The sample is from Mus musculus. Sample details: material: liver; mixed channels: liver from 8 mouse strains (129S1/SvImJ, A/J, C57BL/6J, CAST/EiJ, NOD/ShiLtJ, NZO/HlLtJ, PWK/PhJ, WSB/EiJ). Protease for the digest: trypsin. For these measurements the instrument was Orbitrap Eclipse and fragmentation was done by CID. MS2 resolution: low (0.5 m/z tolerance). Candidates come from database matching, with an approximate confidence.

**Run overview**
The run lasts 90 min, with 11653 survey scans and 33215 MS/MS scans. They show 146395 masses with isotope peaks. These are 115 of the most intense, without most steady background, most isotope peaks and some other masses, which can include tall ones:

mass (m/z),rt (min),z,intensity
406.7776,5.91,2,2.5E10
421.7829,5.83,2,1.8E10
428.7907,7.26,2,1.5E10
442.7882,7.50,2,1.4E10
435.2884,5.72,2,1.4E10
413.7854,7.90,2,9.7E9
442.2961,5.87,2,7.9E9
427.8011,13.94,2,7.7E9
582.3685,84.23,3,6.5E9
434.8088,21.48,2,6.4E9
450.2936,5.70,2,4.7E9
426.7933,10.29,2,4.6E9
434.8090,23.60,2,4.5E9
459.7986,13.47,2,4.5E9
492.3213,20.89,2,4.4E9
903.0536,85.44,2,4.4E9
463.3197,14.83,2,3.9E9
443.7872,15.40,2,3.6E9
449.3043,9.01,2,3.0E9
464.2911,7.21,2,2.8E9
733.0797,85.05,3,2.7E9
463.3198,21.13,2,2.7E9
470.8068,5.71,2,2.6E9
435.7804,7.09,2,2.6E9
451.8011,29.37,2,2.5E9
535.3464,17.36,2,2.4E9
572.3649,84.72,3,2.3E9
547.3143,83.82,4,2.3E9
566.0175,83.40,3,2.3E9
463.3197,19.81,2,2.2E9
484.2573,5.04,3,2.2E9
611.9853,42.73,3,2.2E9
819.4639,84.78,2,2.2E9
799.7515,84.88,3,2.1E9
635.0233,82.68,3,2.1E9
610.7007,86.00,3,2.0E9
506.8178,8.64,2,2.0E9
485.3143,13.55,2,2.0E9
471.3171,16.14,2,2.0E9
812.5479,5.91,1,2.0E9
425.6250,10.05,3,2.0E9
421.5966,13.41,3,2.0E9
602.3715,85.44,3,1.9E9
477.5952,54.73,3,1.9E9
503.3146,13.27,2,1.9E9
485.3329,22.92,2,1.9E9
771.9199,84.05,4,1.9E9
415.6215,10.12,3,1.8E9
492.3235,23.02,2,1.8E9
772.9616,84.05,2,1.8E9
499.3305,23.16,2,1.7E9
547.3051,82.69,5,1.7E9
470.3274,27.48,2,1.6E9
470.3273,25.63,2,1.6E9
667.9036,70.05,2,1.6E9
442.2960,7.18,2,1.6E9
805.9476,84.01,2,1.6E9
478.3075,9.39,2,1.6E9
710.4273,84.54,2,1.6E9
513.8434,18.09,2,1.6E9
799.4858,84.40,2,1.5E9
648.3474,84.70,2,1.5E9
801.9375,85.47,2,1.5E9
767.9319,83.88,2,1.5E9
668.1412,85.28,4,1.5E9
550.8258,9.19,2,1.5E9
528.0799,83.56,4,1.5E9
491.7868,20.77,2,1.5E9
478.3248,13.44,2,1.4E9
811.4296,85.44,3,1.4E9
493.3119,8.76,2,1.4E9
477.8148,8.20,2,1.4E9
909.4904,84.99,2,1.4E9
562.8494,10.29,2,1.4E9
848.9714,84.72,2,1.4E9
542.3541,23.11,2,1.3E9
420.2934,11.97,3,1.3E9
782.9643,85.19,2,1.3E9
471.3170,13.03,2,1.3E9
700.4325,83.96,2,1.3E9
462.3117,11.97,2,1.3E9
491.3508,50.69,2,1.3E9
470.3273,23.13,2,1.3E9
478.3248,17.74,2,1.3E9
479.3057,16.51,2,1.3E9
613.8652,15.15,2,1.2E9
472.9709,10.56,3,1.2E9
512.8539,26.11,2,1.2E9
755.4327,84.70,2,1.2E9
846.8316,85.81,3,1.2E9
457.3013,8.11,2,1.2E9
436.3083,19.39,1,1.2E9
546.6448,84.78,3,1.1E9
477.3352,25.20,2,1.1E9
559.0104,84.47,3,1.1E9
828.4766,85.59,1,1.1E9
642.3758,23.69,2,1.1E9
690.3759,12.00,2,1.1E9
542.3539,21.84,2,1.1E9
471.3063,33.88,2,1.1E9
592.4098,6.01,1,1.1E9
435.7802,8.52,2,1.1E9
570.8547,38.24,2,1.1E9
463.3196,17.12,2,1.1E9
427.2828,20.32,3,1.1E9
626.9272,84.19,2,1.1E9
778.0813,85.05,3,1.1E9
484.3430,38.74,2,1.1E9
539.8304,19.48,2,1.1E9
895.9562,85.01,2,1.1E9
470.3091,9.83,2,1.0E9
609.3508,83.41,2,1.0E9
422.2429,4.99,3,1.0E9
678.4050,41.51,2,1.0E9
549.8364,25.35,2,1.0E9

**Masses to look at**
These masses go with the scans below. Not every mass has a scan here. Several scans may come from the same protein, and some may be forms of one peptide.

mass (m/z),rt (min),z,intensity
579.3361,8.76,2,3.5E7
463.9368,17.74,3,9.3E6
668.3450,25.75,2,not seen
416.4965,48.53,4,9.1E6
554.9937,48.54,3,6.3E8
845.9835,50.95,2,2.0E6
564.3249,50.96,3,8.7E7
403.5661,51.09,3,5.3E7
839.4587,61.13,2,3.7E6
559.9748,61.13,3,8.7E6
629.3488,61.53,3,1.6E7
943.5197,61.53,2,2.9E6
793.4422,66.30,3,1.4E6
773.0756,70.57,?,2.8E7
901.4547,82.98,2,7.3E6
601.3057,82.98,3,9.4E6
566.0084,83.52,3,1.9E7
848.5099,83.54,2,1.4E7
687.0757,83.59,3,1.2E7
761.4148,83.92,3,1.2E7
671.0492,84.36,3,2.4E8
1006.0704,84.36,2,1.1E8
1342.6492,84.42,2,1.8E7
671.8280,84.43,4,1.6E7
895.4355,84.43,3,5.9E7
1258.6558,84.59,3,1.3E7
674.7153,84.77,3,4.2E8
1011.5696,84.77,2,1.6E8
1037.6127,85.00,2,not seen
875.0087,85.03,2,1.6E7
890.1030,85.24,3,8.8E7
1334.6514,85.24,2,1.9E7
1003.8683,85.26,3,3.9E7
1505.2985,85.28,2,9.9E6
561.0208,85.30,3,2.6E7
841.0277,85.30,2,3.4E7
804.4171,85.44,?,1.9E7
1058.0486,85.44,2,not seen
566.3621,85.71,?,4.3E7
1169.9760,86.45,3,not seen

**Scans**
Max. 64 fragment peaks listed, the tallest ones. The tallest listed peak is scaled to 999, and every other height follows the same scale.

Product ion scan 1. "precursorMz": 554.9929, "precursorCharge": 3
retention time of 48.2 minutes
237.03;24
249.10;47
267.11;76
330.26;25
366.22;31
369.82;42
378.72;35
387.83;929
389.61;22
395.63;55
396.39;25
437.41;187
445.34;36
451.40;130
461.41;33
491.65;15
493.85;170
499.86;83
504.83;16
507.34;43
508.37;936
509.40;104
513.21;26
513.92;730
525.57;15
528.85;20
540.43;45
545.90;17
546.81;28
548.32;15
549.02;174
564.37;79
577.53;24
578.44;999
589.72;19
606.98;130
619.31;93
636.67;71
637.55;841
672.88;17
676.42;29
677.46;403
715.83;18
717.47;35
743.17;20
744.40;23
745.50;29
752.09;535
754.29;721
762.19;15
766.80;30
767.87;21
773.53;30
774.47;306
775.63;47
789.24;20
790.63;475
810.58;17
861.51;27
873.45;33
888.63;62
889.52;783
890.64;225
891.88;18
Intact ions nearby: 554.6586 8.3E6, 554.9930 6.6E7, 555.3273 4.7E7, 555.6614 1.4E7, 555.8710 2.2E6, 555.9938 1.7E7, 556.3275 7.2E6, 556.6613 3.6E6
Annotated peaks:
451.40 y1
508.37 y2
637.55 y3
774.47 y4
387.83 y4++
437.41 y5++
493.85 y6++
461.41 b2
677.46 b4
790.63 b5
889.52 b6
445.34 b6++
513.92 b7++
578.44 b8++
606.98 b9++
549.02 precursor-H2O+++
509.40 y2 iso1
775.63 y4 iso1
890.64 b6 iso1
ID: [TMTpro]-GVSEIVHEGK[TMTpro]
Assignment confidence: very strong, 99%

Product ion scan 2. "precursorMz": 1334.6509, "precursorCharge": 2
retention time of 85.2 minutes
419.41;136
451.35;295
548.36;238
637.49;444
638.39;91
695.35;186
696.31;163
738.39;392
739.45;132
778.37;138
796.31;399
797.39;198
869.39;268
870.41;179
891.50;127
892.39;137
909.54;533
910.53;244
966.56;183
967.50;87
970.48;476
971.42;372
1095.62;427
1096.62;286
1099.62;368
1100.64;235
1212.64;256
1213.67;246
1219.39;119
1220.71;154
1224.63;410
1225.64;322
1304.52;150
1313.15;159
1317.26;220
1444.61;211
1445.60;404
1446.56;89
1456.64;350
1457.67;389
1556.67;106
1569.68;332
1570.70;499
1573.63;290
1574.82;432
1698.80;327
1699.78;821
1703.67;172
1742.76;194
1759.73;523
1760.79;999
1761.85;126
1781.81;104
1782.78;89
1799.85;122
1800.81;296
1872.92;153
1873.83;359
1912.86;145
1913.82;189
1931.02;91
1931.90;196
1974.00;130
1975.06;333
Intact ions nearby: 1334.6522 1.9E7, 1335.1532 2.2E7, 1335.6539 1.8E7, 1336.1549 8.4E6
Annotated peaks:
451.35 y1
637.49 y3
738.39 y4
869.39 y5
970.48 y6
1099.62 y7
1212.64 y8
1444.61 y10
1573.63 y11
1759.73 y13
1872.92 y14
1974.00 y15
419.41 b1
548.36 b2
695.35 b3
796.31 b4
909.54 b5
966.56 b6
1095.62 b7
1224.63 b8
1456.64 b10
1569.68 b11
1698.80 b12
1799.85 b13
1931.02 b14
1556.67 y11-NH3
1742.76 y13-NH3
778.37 b4-H2O
891.50 b5-H2O
892.39 b5-NH3
1781.81 b13-H2O
1912.86 b14-H2O
1913.82 b14-NH3
638.39 y3 iso1
739.45 y4 iso1
797.39 b4 iso1
870.41 y5 iso1
910.53 b5 iso1
967.50 b6 iso1
971.42 y6 iso1
1096.62 b7 iso1
1100.64 y7 iso1
1213.67 y8 iso1
1225.64 b8 iso1
1457.67 b10 iso1
ID: [TMTpro]-NEFTLGEECELETMTGEK[TMTpro]
Assignment confidence: very strong, 99%

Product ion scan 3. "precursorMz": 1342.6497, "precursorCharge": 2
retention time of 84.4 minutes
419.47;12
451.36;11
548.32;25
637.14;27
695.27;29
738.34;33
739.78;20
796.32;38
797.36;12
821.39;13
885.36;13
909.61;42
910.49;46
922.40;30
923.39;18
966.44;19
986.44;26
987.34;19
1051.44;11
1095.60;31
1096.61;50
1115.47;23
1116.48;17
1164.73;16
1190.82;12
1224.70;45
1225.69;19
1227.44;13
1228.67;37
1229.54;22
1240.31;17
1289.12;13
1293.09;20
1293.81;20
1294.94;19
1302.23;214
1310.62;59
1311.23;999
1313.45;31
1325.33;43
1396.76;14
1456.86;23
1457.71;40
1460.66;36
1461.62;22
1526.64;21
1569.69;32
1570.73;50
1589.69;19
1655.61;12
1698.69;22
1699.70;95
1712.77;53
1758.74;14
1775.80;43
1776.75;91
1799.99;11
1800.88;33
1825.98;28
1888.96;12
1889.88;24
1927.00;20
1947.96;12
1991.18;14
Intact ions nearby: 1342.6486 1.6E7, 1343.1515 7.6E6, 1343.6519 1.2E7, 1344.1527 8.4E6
Against scan 2, this peptide measures about 16.00 Da heavier. The peaks in common include scan 2's b5, b7, b8, b10, b11, b12, y3 and y4. Moved by the same mass: that scan's y6 to 986.44, y7 to 1115.47, y8 to 1228.67, y10 to 1460.66, y13 to 1775.80.
Annotated peaks:
637.14 y3
738.34 y4
986.44 y6
1115.47 y7
1228.67 y8
1460.66 y10
1775.80 y13
548.32 b2
695.27 b3
796.32 b4
909.61 b5
1095.60 b7
1224.70 b8
1456.86 b10
1569.69 b11
1698.69 b12
1310.62 b9-NH3
797.36 b4 iso1
987.34 y6 iso1
1116.48 y7 iso1
1225.69 b8 iso1
1229.54 y8 iso1
1461.62 y10 iso1
ID: [TMTpro]-NEFTLGEECELETM[Oxidation]TGEK[TMTpro]
Assignment confidence: very strong, 99%

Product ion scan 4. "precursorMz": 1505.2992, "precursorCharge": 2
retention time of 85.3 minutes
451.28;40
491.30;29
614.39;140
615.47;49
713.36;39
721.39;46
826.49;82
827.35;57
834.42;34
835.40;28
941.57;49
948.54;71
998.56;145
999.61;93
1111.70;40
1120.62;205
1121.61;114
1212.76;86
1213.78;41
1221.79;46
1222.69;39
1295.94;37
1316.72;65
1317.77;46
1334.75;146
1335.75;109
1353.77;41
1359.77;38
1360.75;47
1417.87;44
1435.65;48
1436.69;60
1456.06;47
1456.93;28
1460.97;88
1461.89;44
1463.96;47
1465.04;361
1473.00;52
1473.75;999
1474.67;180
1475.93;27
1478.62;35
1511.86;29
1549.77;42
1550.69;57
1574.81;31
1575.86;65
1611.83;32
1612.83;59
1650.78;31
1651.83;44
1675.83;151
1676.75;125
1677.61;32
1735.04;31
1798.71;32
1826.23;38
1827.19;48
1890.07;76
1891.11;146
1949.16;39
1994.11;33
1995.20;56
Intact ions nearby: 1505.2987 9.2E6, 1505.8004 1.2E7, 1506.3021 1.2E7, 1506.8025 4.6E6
Annotated peaks:
451.28 y1
614.39 y2
713.36 y3
826.49 y4
941.57 y5
998.56 y6
1111.70 y7
1212.76 y8
1359.77 y9
1460.97 y10
1574.81 y11
1675.83 y12
1890.07 y14
491.30 b2
721.39 b4
834.42 b5
948.54 b6
1120.62 b8
1221.79 b9
1334.75 b10
1435.65 b11
1549.77 b12
1650.78 b13
1316.72 b10-H2O
1417.87 b11-H2O
1994.11 b16-H2O
615.47 y2 iso1
827.35 y4 iso1
999.61 y6 iso1
1121.61 b8 iso1
1213.78 y8 iso1
1222.69 b9 iso1
1335.75 b10 iso1
1461.89 y10 iso1
1676.75 y12 iso1
ID: [TMTpro]-SVTELNGDTITNTM[Oxidation]TLGDIVYK[TMTpro]
Assignment confidence: very strong, 99%

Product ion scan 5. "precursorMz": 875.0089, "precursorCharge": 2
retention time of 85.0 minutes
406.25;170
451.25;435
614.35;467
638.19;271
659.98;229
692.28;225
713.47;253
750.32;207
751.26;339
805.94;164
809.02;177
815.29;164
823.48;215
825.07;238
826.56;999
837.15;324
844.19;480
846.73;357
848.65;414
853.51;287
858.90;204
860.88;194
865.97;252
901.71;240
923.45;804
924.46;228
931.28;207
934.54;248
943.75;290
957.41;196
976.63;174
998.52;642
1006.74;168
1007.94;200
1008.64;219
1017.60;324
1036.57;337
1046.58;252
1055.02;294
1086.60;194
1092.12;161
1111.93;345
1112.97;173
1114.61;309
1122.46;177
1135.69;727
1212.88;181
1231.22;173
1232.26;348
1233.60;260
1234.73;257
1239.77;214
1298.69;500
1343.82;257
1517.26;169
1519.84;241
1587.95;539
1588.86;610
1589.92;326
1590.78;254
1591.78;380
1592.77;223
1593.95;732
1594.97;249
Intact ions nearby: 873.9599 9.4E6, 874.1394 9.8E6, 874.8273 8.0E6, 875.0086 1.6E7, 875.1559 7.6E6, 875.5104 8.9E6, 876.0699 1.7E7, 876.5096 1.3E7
Relative to scan 4, the neutral mass is about 1260.58 Da lighter. The peaks in common include that scan's y1, y2, y3, y4 and y6.
Annotated peaks:
451.25 y1
614.35 y2
713.47 y3
826.56 y4
998.52 y6
1343.82 y9
406.25 b1
638.19 b3
923.45 b6
1036.57 b7
1135.69 b8
1298.69 b9
865.97 precursor-H2O++
924.46 b6 iso1
ID: [TMTpro]-TMTLGDIVYK[TMTpro]
Assignment confidence: very strong, 99%

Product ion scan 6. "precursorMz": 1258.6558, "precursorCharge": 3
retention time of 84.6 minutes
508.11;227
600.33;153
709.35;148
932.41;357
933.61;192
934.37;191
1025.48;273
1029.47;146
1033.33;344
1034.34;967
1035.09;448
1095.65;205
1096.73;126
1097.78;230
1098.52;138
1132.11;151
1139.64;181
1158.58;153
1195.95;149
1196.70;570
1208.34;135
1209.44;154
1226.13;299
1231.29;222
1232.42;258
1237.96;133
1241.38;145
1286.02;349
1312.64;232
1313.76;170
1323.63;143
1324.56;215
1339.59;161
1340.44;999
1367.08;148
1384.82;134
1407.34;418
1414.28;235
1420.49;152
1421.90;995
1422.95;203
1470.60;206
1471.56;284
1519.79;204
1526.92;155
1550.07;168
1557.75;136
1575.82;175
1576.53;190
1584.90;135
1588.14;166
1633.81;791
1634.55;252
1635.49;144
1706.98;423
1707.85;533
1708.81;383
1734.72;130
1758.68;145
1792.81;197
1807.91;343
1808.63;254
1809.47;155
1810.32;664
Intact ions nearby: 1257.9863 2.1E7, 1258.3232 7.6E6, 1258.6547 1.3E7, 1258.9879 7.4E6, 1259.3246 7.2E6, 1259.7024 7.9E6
Annotated peaks:
508.11 y2
932.41 y6
1095.65 y7
1706.98 y13
600.33 b3
1208.34 b8
1323.63 b9
1470.60 b10
1633.81 b11
1033.33 b12++
1195.95 b15++
1231.29 b16++
1339.59 b18++
1420.49 b19++
933.61 y6 iso1
1096.73 y7 iso1
1707.85 y13 iso1
ID: [TMTpro]-GTHMENAYDFYK[TMTpro]PNLASEYPLVDGK[TMTpro] selected as M+2
Assignment confidence: moderate, 70%
Other possibilities: [TMTpro]-GTHMENAYDFYK[TMTpro]PN[Deamidated]LASEYPLVDGK[TMTpro] selected as M+1 [very weak, 10%]; [TMTpro]-GTHMEN[Deamidated]AYDFYK[TMTpro]PNLASEYPLVDGK[TMTpro] selected as M+1 [very weak, 10%]
Either deamidation, or the instrument picked a heavier isotope.

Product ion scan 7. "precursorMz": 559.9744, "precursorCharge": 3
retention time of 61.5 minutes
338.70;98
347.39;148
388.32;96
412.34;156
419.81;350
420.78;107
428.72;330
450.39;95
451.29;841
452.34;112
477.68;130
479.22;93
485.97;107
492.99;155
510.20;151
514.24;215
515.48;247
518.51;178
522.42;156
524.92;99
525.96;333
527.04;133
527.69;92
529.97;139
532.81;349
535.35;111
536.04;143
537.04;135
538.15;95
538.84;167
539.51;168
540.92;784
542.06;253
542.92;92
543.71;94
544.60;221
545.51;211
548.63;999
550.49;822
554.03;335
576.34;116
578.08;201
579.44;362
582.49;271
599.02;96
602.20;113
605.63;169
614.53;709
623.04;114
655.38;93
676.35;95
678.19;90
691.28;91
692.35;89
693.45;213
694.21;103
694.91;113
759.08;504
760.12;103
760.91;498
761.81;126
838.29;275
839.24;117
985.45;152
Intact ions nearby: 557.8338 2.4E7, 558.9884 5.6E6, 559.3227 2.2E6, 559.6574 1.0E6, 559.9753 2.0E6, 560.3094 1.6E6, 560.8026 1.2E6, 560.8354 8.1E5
Annotated peaks:
451.29 y1
579.44 y2
693.45 y3
576.34 b3
691.28 b4
838.29 b5
419.81 b5++
985.45 b6
550.49 b7++
614.53 b8++
554.03 precursor-H2O+++
452.34 y1 iso1
839.24 b5 iso1
ID: [TMTpro]-ASLDM[Oxidation]FNQK[TMTpro]
Assignment confidence: very strong, 98%

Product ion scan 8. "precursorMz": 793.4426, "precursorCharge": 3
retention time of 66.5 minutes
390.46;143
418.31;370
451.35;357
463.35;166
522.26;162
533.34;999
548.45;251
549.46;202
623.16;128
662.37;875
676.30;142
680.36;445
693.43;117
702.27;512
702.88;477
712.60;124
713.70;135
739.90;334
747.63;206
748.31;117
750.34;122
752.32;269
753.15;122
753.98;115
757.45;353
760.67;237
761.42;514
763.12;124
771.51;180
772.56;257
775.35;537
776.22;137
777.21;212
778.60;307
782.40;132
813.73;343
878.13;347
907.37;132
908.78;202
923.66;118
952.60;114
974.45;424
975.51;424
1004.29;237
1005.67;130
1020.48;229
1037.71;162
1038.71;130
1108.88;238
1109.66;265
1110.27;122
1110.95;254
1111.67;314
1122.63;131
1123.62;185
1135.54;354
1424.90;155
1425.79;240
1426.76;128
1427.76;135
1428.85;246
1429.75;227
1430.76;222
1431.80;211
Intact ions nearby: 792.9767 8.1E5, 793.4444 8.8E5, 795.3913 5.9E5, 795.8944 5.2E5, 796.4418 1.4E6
Annotated peaks: no ion series assigned
ID: no confident match

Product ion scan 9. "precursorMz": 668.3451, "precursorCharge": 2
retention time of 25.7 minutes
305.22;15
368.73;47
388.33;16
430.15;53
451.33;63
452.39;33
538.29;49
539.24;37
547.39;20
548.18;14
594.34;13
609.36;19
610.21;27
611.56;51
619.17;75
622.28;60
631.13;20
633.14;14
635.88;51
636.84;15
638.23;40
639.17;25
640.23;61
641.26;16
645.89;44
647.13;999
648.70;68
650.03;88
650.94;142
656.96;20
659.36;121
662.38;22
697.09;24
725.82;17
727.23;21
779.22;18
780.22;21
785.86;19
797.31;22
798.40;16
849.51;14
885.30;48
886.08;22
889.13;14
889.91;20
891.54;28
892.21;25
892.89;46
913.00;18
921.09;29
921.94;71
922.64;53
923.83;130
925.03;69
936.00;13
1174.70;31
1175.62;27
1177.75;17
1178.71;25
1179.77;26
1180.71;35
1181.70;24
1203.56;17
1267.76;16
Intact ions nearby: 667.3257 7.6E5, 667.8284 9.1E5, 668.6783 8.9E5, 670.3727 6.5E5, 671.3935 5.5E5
Annotated peaks: no ion series assigned
ID: unidentified

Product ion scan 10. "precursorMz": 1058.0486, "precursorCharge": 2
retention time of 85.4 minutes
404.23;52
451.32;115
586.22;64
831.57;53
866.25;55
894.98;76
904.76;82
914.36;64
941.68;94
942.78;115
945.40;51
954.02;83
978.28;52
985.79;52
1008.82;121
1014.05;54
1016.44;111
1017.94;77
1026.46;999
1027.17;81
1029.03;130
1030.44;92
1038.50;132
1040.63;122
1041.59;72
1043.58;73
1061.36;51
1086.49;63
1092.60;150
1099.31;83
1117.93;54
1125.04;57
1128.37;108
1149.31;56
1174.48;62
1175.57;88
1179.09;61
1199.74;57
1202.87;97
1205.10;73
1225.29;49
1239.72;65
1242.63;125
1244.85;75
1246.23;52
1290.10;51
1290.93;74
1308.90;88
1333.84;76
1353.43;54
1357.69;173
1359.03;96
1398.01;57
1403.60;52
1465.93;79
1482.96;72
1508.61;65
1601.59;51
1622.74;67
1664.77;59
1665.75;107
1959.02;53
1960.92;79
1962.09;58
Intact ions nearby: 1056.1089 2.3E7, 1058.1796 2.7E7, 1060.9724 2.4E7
Annotated peaks:
451.32 y1
914.36 y6
1174.48 y8
1403.60 y10
941.68 b5
1664.77 b12
1357.69 b9-H2O
ID: [TMTpro]-LM[Oxidation]FNDFLSSSSDK[TMTpro]
Assignment confidence: strong, 90%

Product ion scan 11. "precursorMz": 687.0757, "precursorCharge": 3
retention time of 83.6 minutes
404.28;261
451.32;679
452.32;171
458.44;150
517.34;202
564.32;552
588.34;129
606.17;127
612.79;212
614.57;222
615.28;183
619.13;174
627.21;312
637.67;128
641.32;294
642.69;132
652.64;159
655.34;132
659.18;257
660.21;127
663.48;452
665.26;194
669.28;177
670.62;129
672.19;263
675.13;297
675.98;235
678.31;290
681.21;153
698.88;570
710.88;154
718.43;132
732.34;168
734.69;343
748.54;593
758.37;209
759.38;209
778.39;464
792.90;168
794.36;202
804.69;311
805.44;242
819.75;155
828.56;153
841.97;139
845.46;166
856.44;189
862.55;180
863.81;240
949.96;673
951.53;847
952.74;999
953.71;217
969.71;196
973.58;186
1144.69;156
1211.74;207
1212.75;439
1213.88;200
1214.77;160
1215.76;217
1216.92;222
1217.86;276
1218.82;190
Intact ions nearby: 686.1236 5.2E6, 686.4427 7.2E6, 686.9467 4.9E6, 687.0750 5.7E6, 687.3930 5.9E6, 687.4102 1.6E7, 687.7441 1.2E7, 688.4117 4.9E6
Annotated peaks:
451.32 y1
564.32 y2
663.48 y3
778.39 y4
458.44 y5++
404.28 b1
845.46 b5
973.58 b6
1144.69 b9
641.32 b10++
698.88 b11++
748.54 b12++
804.69 b13++
828.56 y13++ or b5-NH3
681.21 precursor-H2O+++
452.32 y1 iso1
ID: [TMTpro]-VSQILQGGGHDVIK[TMTpro]
Assignment confidence: very strong, 99%

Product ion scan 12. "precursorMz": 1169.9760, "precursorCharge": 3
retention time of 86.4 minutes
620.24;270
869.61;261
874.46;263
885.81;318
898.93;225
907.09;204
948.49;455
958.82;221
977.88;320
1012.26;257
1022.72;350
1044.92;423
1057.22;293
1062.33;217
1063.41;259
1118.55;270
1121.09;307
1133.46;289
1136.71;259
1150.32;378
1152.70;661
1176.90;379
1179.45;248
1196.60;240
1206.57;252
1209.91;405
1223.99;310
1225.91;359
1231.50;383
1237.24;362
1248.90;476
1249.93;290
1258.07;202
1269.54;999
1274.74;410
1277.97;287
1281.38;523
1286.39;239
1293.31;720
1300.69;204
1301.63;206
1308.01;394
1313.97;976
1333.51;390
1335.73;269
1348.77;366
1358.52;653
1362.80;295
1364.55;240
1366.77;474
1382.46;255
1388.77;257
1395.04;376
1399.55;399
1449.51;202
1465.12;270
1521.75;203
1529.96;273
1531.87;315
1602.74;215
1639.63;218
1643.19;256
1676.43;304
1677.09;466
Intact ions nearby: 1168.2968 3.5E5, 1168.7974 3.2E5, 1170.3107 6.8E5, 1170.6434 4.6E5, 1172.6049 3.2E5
Annotated peaks:
1602.74 y12
1022.72 y17++
1223.99 y21++
948.49 b6
1521.75 b12
1248.90 b22++
1399.55 b25++
1465.12 b26++
620.24 b3 or y15+++
ID: [TMTpro]-LSDQTVLFQGAGEAALGIAHLVVMAMEK[TMTpro]
Assignment confidence: strong, 90%

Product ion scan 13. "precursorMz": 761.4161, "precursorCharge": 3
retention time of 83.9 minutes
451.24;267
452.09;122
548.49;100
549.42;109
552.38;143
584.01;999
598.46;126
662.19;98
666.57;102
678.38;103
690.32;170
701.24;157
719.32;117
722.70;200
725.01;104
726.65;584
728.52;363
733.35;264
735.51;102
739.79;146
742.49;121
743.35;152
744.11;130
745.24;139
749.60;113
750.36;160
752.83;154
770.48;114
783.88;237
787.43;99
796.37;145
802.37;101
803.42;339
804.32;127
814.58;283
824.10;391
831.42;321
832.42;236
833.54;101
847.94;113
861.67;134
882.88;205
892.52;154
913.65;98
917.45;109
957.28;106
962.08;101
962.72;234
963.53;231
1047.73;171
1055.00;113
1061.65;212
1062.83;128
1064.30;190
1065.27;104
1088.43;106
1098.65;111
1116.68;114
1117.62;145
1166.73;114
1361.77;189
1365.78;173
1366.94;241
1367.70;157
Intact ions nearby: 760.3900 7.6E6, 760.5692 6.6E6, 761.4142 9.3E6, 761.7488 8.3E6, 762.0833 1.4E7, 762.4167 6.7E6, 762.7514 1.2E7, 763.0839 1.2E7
Annotated peaks:
451.24 y1
598.46 y2
770.48 y4
1166.73 y8
584.01 y8++
726.65 y11++
831.42 b4
1116.68 b7
814.58 b12++
803.42 a4
ID: [TMTpro]-FHLEPTSPPTTDGFK[TMTpro]
Assignment confidence: strong, 95%

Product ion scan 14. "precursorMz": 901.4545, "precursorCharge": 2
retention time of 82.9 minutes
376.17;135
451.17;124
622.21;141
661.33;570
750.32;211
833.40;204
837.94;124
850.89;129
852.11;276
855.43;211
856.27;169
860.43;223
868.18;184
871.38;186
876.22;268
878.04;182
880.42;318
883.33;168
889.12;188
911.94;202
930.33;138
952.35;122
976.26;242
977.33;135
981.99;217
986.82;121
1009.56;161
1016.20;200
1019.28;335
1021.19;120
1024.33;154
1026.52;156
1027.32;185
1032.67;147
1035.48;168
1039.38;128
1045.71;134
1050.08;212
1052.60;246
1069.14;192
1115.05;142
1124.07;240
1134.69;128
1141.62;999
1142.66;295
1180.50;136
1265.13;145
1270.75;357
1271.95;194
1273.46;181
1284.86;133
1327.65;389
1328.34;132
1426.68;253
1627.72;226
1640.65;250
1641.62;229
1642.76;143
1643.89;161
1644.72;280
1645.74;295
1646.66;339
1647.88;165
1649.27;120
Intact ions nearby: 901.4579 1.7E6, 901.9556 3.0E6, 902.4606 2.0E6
Annotated peaks:
661.33 y5
1052.60 y8
1180.50 y9
1327.65 y10
1426.68 y11
376.17 b1
1026.52 b6
1141.62 b7
1270.75 b8
1627.72 b11
871.38 y7-H2O
1035.48 y8-NH3
1009.56 b6-NH3
1142.66 b7 iso1
1271.95 b8 iso1
ID: [TMTpro]-AVFQYIDENQDR
Assignment confidence: very strong, 99%

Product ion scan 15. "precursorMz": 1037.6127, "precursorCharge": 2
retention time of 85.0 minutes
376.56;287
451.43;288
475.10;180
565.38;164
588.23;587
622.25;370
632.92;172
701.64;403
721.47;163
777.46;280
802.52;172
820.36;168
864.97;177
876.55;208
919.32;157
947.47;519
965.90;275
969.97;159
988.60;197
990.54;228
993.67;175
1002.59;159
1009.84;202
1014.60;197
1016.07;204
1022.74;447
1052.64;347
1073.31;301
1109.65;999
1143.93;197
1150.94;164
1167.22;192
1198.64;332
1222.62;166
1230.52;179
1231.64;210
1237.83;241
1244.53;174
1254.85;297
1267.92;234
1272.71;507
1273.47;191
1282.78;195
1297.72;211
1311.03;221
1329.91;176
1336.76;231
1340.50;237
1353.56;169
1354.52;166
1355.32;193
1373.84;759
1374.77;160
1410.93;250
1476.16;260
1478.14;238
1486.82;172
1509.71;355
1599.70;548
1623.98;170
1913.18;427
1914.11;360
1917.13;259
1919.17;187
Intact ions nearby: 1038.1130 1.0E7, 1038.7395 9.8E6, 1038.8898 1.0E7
Annotated peaks:
451.43 y1
622.25 y3
721.47 y4
1052.64 y7
1109.65 y8
1272.71 y9
1373.84 y10
1486.82 y11
1599.70 y12
376.56 b1
588.23 b3
701.64 b4
802.52 b5
965.90 b6
1022.74 b7
1282.78 b9
1623.98 b13
947.47 b6-H2O
1254.85 a9 or y9-H2O
1374.77 y10 iso1
ID: [TMTpro]-AVLITYGPYAVNGK[TMTpro]
Assignment confidence: very strong, 98%

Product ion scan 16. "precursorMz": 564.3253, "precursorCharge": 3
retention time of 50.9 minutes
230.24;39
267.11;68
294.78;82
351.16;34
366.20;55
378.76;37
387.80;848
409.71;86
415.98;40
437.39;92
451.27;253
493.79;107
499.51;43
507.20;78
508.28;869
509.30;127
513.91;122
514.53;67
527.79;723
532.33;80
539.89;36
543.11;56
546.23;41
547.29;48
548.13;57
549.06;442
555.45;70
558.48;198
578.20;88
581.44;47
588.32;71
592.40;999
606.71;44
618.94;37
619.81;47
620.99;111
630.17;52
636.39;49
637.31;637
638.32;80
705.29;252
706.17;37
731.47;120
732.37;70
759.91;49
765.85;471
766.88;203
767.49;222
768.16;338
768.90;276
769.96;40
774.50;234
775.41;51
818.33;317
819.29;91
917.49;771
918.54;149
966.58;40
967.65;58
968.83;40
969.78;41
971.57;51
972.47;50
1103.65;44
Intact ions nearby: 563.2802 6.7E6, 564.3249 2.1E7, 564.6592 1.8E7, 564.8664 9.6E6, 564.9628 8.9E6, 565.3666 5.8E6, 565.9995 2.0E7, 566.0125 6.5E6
Relative to scan 1, this peptide measures about 28.00 Da heavier. Recurring here: scan 1's y1, y2, y3, y4, y4++, y5++ and y6++. Moved by the same mass, divided by the ion's charge: scan 1's b4 to 705.29, b5 to 818.33, b6 to 917.49, b7++ to 527.79, b8++ to 592.40.
Annotated peaks:
451.27 y1
508.28 y2
637.31 y3
774.50 y4
387.80 y4++
437.39 y5++
493.79 y6++
705.29 b4
818.33 b5
409.71 b5++
917.49 b6
527.79 b7++
592.40 b8++
620.99 b9++
509.30 y2 iso1
638.32 y3 iso1
706.17 b4 iso1
775.41 y4 iso1
819.29 b5 iso1
918.54 b6 iso1
ID: [TMTpro]-GVS[Formyl]EIVHEGK[TMTpro]
Assignment confidence: strong, 85%

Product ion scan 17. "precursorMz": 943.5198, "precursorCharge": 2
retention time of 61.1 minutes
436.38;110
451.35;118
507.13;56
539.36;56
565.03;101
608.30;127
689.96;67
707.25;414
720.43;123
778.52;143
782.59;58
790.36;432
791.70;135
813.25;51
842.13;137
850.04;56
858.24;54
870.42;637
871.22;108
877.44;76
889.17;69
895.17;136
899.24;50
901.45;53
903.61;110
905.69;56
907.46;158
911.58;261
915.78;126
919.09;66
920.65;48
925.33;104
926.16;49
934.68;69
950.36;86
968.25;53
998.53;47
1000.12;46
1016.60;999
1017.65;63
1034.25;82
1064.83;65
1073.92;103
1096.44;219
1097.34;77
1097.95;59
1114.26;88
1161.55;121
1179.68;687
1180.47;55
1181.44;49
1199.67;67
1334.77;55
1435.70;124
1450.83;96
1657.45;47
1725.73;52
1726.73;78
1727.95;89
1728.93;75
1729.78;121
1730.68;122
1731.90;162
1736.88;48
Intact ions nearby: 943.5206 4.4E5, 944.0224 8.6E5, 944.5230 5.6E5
Annotated peaks:
451.35 y1
790.36 y4
1016.60 y6
1179.68 y7
1450.83 y10
436.38 b1
507.13 b2
608.30 b3
707.25 b4
870.42 b5
1096.44 b7
1435.70 b10
901.45 y5-H2O
998.53 y6-H2O
1161.55 y7-H2O
934.68 precursor-H2O++
1017.65 y6 iso1
1097.34 b7 iso1
ID: [TMTpro]-MATVYPEPQNK[TMTpro]
Assignment confidence: very strong, 99%

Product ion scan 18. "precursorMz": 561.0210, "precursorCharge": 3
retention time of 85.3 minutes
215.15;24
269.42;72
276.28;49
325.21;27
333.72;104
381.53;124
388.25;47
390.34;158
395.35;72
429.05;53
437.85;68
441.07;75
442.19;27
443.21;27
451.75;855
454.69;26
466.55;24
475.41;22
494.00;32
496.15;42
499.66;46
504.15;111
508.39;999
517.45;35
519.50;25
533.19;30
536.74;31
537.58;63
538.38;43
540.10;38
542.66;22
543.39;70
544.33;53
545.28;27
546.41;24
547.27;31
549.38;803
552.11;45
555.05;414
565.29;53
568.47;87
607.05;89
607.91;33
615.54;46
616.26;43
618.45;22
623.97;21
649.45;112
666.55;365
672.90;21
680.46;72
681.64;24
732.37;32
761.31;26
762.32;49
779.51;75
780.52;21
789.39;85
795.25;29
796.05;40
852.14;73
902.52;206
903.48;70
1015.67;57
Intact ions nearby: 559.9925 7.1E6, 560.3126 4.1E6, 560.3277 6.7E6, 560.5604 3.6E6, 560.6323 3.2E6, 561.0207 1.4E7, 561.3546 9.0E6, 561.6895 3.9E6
Annotated peaks:
565.29 y2
666.55 y3
333.72 y3++
779.51 y4
390.34 y4++
475.41 y6++
618.45 b3
732.37 b4
789.39 b5
902.52 b6
451.75 b6++
1015.67 b7
508.39 b7++
649.45 y3-NH3
607.05 b9-H2O++
555.05 precursor-H2O+++
780.52 y4 iso1
903.48 b6 iso1
ID: [TMTpro]-SLINGILTNK[TMTpro]
Assignment confidence: very strong, 99%

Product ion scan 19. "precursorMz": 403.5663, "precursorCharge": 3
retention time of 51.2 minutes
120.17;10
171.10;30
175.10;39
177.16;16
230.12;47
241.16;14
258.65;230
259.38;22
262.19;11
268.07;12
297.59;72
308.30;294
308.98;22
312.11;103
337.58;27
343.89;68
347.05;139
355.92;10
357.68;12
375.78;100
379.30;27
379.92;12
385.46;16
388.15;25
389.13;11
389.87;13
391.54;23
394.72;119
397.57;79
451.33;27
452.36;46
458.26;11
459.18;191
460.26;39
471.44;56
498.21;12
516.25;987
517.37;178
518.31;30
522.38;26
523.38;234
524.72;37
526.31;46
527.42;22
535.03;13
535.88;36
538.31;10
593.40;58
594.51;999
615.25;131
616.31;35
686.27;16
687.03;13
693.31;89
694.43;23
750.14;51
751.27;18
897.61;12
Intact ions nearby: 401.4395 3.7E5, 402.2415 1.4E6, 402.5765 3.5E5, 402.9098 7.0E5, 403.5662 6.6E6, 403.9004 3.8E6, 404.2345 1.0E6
Annotated peaks:
175.10 y1
312.11 y2
459.18 y3
230.12 y3++
516.25 y4
258.65 y4++
615.25 y5
308.30 y5++
343.89 y6++
379.30 y7++
452.36 b1
523.38 b2
594.51 b3
693.31 b4
347.05 b4++
375.78 b5++
460.26 y3 iso1
517.37 y4 iso1
616.31 y5 iso1
694.43 b4 iso1
ID: [TMTpro]-FAAVGFHR
Assignment confidence: very strong, 99%

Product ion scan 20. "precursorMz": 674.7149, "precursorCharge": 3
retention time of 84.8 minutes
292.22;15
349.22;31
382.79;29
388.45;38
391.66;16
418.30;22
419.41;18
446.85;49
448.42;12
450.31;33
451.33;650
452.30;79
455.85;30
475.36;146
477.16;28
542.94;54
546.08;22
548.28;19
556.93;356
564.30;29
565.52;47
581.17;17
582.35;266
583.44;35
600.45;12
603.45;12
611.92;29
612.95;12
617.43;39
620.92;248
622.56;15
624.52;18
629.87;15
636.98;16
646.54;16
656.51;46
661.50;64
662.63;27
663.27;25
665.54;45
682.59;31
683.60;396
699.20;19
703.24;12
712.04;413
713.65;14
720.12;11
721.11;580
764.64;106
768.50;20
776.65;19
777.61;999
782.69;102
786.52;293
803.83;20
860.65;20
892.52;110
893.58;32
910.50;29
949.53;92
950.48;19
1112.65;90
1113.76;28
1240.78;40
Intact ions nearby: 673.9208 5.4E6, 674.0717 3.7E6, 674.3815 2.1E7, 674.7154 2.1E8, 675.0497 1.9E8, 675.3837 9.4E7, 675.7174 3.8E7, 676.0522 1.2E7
Annotated peaks:
451.33 y1
582.35 y2
683.60 y3
782.69 y4
910.50 y5
455.85 y5++
418.30 b1
617.43 b3
764.64 b4
892.52 b5
949.53 b6
475.36 b6++
1112.65 b7
556.93 b7++
1240.78 b8
721.11 b10++
786.52 b11++
564.30 y2-H2O
611.92 b8-H2O++
661.50 b9-H2O++
712.04 b10-H2O++
777.61 b11-H2O++
620.92 b8++ or y8-H2O++
452.30 y1 iso1
583.44 y2 iso1
950.48 b6 iso1
1113.76 b7 iso1
ID: [TMTpro]-LQAFQGYQVTMK[TMTpro]
Assignment confidence: very strong, 99%

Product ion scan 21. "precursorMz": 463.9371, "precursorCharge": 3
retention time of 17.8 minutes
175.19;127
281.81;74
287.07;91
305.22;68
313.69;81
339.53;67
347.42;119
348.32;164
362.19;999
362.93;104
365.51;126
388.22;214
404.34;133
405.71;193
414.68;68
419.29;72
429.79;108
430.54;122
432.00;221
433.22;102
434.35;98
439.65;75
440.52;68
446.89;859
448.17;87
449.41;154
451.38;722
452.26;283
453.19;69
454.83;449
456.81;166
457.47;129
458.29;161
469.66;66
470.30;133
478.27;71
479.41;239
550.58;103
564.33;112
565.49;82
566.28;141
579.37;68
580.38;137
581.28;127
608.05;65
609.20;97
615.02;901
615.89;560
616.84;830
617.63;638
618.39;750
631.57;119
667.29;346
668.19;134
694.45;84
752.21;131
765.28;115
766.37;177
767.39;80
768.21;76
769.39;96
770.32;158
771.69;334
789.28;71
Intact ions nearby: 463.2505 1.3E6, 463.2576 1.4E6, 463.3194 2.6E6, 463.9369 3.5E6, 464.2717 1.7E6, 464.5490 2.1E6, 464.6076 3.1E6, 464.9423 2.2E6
Annotated peaks:
451.38 y1
579.37 y3
405.71 y6++
479.41 y7++
580.38 b3
667.29 b4
362.93 b5++
362.19 b1 or y5++
470.30 b8++ or y7-H2O++
452.26 y1 iso1
668.19 b4 iso1
ID: [TMTpro]-GAFSGSGAK[TMTpro]
Assignment confidence: very strong, 99%

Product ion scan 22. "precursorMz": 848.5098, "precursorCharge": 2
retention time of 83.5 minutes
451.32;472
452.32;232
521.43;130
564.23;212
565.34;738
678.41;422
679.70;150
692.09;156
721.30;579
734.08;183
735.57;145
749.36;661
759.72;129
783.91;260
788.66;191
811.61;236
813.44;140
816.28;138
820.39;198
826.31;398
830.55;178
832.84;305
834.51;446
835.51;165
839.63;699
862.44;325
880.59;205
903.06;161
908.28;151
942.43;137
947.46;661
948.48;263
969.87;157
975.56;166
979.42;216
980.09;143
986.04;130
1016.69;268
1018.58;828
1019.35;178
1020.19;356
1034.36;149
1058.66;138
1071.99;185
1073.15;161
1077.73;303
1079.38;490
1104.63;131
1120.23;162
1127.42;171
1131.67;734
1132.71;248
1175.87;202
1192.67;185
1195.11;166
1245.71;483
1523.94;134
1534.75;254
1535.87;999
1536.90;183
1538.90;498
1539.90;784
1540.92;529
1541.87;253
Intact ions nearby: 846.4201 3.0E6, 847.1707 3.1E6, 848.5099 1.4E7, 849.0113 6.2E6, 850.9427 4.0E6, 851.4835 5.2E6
Annotated peaks:
451.32 y1
565.34 y2
678.41 y3
749.36 y4
862.44 y5
975.56 y6
1104.63 y7
721.30 b4
834.51 b5
947.46 b6
1018.58 b7
1131.67 b8
1245.71 b9
564.23 a3
839.63 precursor-H2O++
835.51 b5 iso1
948.48 b6 iso1
1132.71 b8 iso1
ID: [TMTpro]-SEAEILAINK[TMTpro]
Assignment confidence: very strong, 99%

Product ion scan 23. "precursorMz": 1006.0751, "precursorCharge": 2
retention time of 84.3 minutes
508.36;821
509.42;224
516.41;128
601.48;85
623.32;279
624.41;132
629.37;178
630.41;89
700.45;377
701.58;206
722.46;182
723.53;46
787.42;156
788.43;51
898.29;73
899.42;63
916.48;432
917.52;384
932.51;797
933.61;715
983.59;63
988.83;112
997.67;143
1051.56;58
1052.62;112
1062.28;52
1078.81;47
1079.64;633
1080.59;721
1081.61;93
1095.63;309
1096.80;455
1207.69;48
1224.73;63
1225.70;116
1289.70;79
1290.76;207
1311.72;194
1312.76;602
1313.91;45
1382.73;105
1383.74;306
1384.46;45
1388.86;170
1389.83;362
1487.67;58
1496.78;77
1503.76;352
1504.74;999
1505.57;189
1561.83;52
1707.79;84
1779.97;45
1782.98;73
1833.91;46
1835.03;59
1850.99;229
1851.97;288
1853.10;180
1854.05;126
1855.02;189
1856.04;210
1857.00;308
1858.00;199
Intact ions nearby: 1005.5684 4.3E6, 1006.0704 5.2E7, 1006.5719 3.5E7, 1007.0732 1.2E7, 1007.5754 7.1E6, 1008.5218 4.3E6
Annotated peaks:
508.36 y2
623.32 y3
722.46 y4
932.51 y6
1095.63 y7
1224.73 y8
1311.72 y9
1382.73 y10
516.41 b2
629.37 b3
700.45 b4
787.42 b5
916.48 b6
1079.64 b7
1289.70 b9
1388.86 b10
1503.76 b11
1207.69 y8-NH3
601.48 a3
1051.56 a7
509.42 y2 iso1
624.41 y3 iso1
630.41 b3 iso1
701.58 b4 iso1
723.53 y4 iso1
788.43 b5 iso1
ID: [TMTpro]-PNLASEYPLVDGK[TMTpro]
Assignment confidence: very strong, 99%

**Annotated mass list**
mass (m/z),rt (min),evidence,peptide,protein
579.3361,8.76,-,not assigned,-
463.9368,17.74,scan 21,[TMTpro]-GAFSGSGAK[TMTpro],Cndp2
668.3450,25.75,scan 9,not assigned,-
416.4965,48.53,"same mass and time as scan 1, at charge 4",[TMTpro]-GVSEIVHEGK[TMTpro],Fabp1
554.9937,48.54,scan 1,[TMTpro]-GVSEIVHEGK[TMTpro],Fabp1
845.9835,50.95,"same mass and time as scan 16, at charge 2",[TMTpro]-GVS[Formyl]EIVHEGK[TMTpro],Fabp1
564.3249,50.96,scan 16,[TMTpro]-GVS[Formyl]EIVHEGK[TMTpro],Fabp1
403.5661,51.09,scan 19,[TMTpro]-FAAVGFHR,Hsd17b13 (or a close relative)
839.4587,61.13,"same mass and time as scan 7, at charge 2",[TMTpro]-ASLDM[Oxidation]FNQK[TMTpro],Hmgcs2
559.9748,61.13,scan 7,[TMTpro]-ASLDM[Oxidation]FNQK[TMTpro],Hmgcs2
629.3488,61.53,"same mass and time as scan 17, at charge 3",[TMTpro]-MATVYPEPQNK[TMTpro],Me1
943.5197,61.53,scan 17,[TMTpro]-MATVYPEPQNK[TMTpro],Me1
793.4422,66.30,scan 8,not assigned,-
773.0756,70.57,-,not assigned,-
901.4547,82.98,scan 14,[TMTpro]-AVFQYIDENQDR,Cndp2
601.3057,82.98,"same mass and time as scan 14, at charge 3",[TMTpro]-AVFQYIDENQDR,Cndp2
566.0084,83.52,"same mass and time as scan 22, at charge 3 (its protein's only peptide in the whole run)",[TMTpro]-SEAEILAINK[TMTpro],Ces2c (rests on one peptide)
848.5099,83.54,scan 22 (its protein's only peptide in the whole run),[TMTpro]-SEAEILAINK[TMTpro],Ces2c (rests on one peptide)
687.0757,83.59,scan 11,[TMTpro]-VSQILQGGGHDVIK[TMTpro],Ugt3a1
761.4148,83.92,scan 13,[TMTpro]-FHLEPTSPPTTDGFK[TMTpro],Gys2
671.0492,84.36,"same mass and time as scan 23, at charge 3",[TMTpro]-PNLASEYPLVDGK[TMTpro],Hmgcs2
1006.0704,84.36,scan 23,[TMTpro]-PNLASEYPLVDGK[TMTpro],Hmgcs2
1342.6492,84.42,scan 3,[TMTpro]-NEFTLGEECELETM[Oxidation]TGEK[TMTpro],Fabp1
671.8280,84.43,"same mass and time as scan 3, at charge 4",[TMTpro]-NEFTLGEECELETM[Oxidation]TGEK[TMTpro],Fabp1
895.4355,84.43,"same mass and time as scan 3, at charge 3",[TMTpro]-NEFTLGEECELETM[Oxidation]TGEK[TMTpro],Fabp1
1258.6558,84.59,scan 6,[TMTpro]-GTHMENAYDFYK[TMTpro]PNLASEYPLVDGK[TMTpro] selected as M+2 (uncertain),Hmgcs2
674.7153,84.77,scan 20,[TMTpro]-LQAFQGYQVTMK[TMTpro],Otc
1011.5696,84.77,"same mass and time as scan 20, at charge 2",[TMTpro]-LQAFQGYQVTMK[TMTpro],Otc
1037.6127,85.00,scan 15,[TMTpro]-AVLITYGPYAVNGK[TMTpro],Mettl26
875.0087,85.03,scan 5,[TMTpro]-TMTLGDIVYK[TMTpro],Fabp1
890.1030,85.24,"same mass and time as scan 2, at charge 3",[TMTpro]-NEFTLGEECELETMTGEK[TMTpro],Fabp1
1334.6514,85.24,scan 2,[TMTpro]-NEFTLGEECELETMTGEK[TMTpro],Fabp1
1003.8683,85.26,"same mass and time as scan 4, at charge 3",[TMTpro]-SVTELNGDTITNTM[Oxidation]TLGDIVYK[TMTpro],Fabp1
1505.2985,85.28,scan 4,[TMTpro]-SVTELNGDTITNTM[Oxidation]TLGDIVYK[TMTpro],Fabp1
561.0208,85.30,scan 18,[TMTpro]-SLINGILTNK[TMTpro],Hsd17b13
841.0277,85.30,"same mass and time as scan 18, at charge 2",[TMTpro]-SLINGILTNK[TMTpro],Hsd17b13
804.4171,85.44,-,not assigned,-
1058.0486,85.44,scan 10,[TMTpro]-LM[Oxidation]FNDFLSSSSDK[TMTpro],Hmgcs2
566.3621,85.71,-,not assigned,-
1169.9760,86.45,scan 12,[TMTpro]-LSDQTVLFQGAGEAALGIAHLVVMAMEK[TMTpro],Me1

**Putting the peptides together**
- Scans 1, 2, 3, 4, 5 and 16: 4 peptides of Fatty acid-binding protein, liver (Fabp1, P12710). These scans cover residues 37-46, 61-78 and 100-121 of its 127 residues.
- Scans 6, 7, 10 and 23: 4 peptides of Hydroxymethylglutaryl-CoA synthase, mitochondrial (Hmgcs2, P54869). These scans cover residues 232-256, 315-327 and 359-367 of its 508 residues.
- Scans 12 and 17: 2 peptides of NADP-dependent malic enzyme (Me1, P06801). These scans cover residues 292-319 and 526-536 of its 572 residues.
- Scans 14 and 21: 2 peptides of Cytosolic non-specific dipeptidase (Cndp2, Q9D1A2). These scans cover residues 6-17 and 321-329 of its 475 residues.
- Scans 18 and 19: 2 peptides of 17-beta-hydroxysteroid dehydrogenase 13 (Hsd17b13, Q8VCR2). These scans cover residues 190-197 and 245-254 of its 304 residues. 1 of the peptides could also come from a close relative.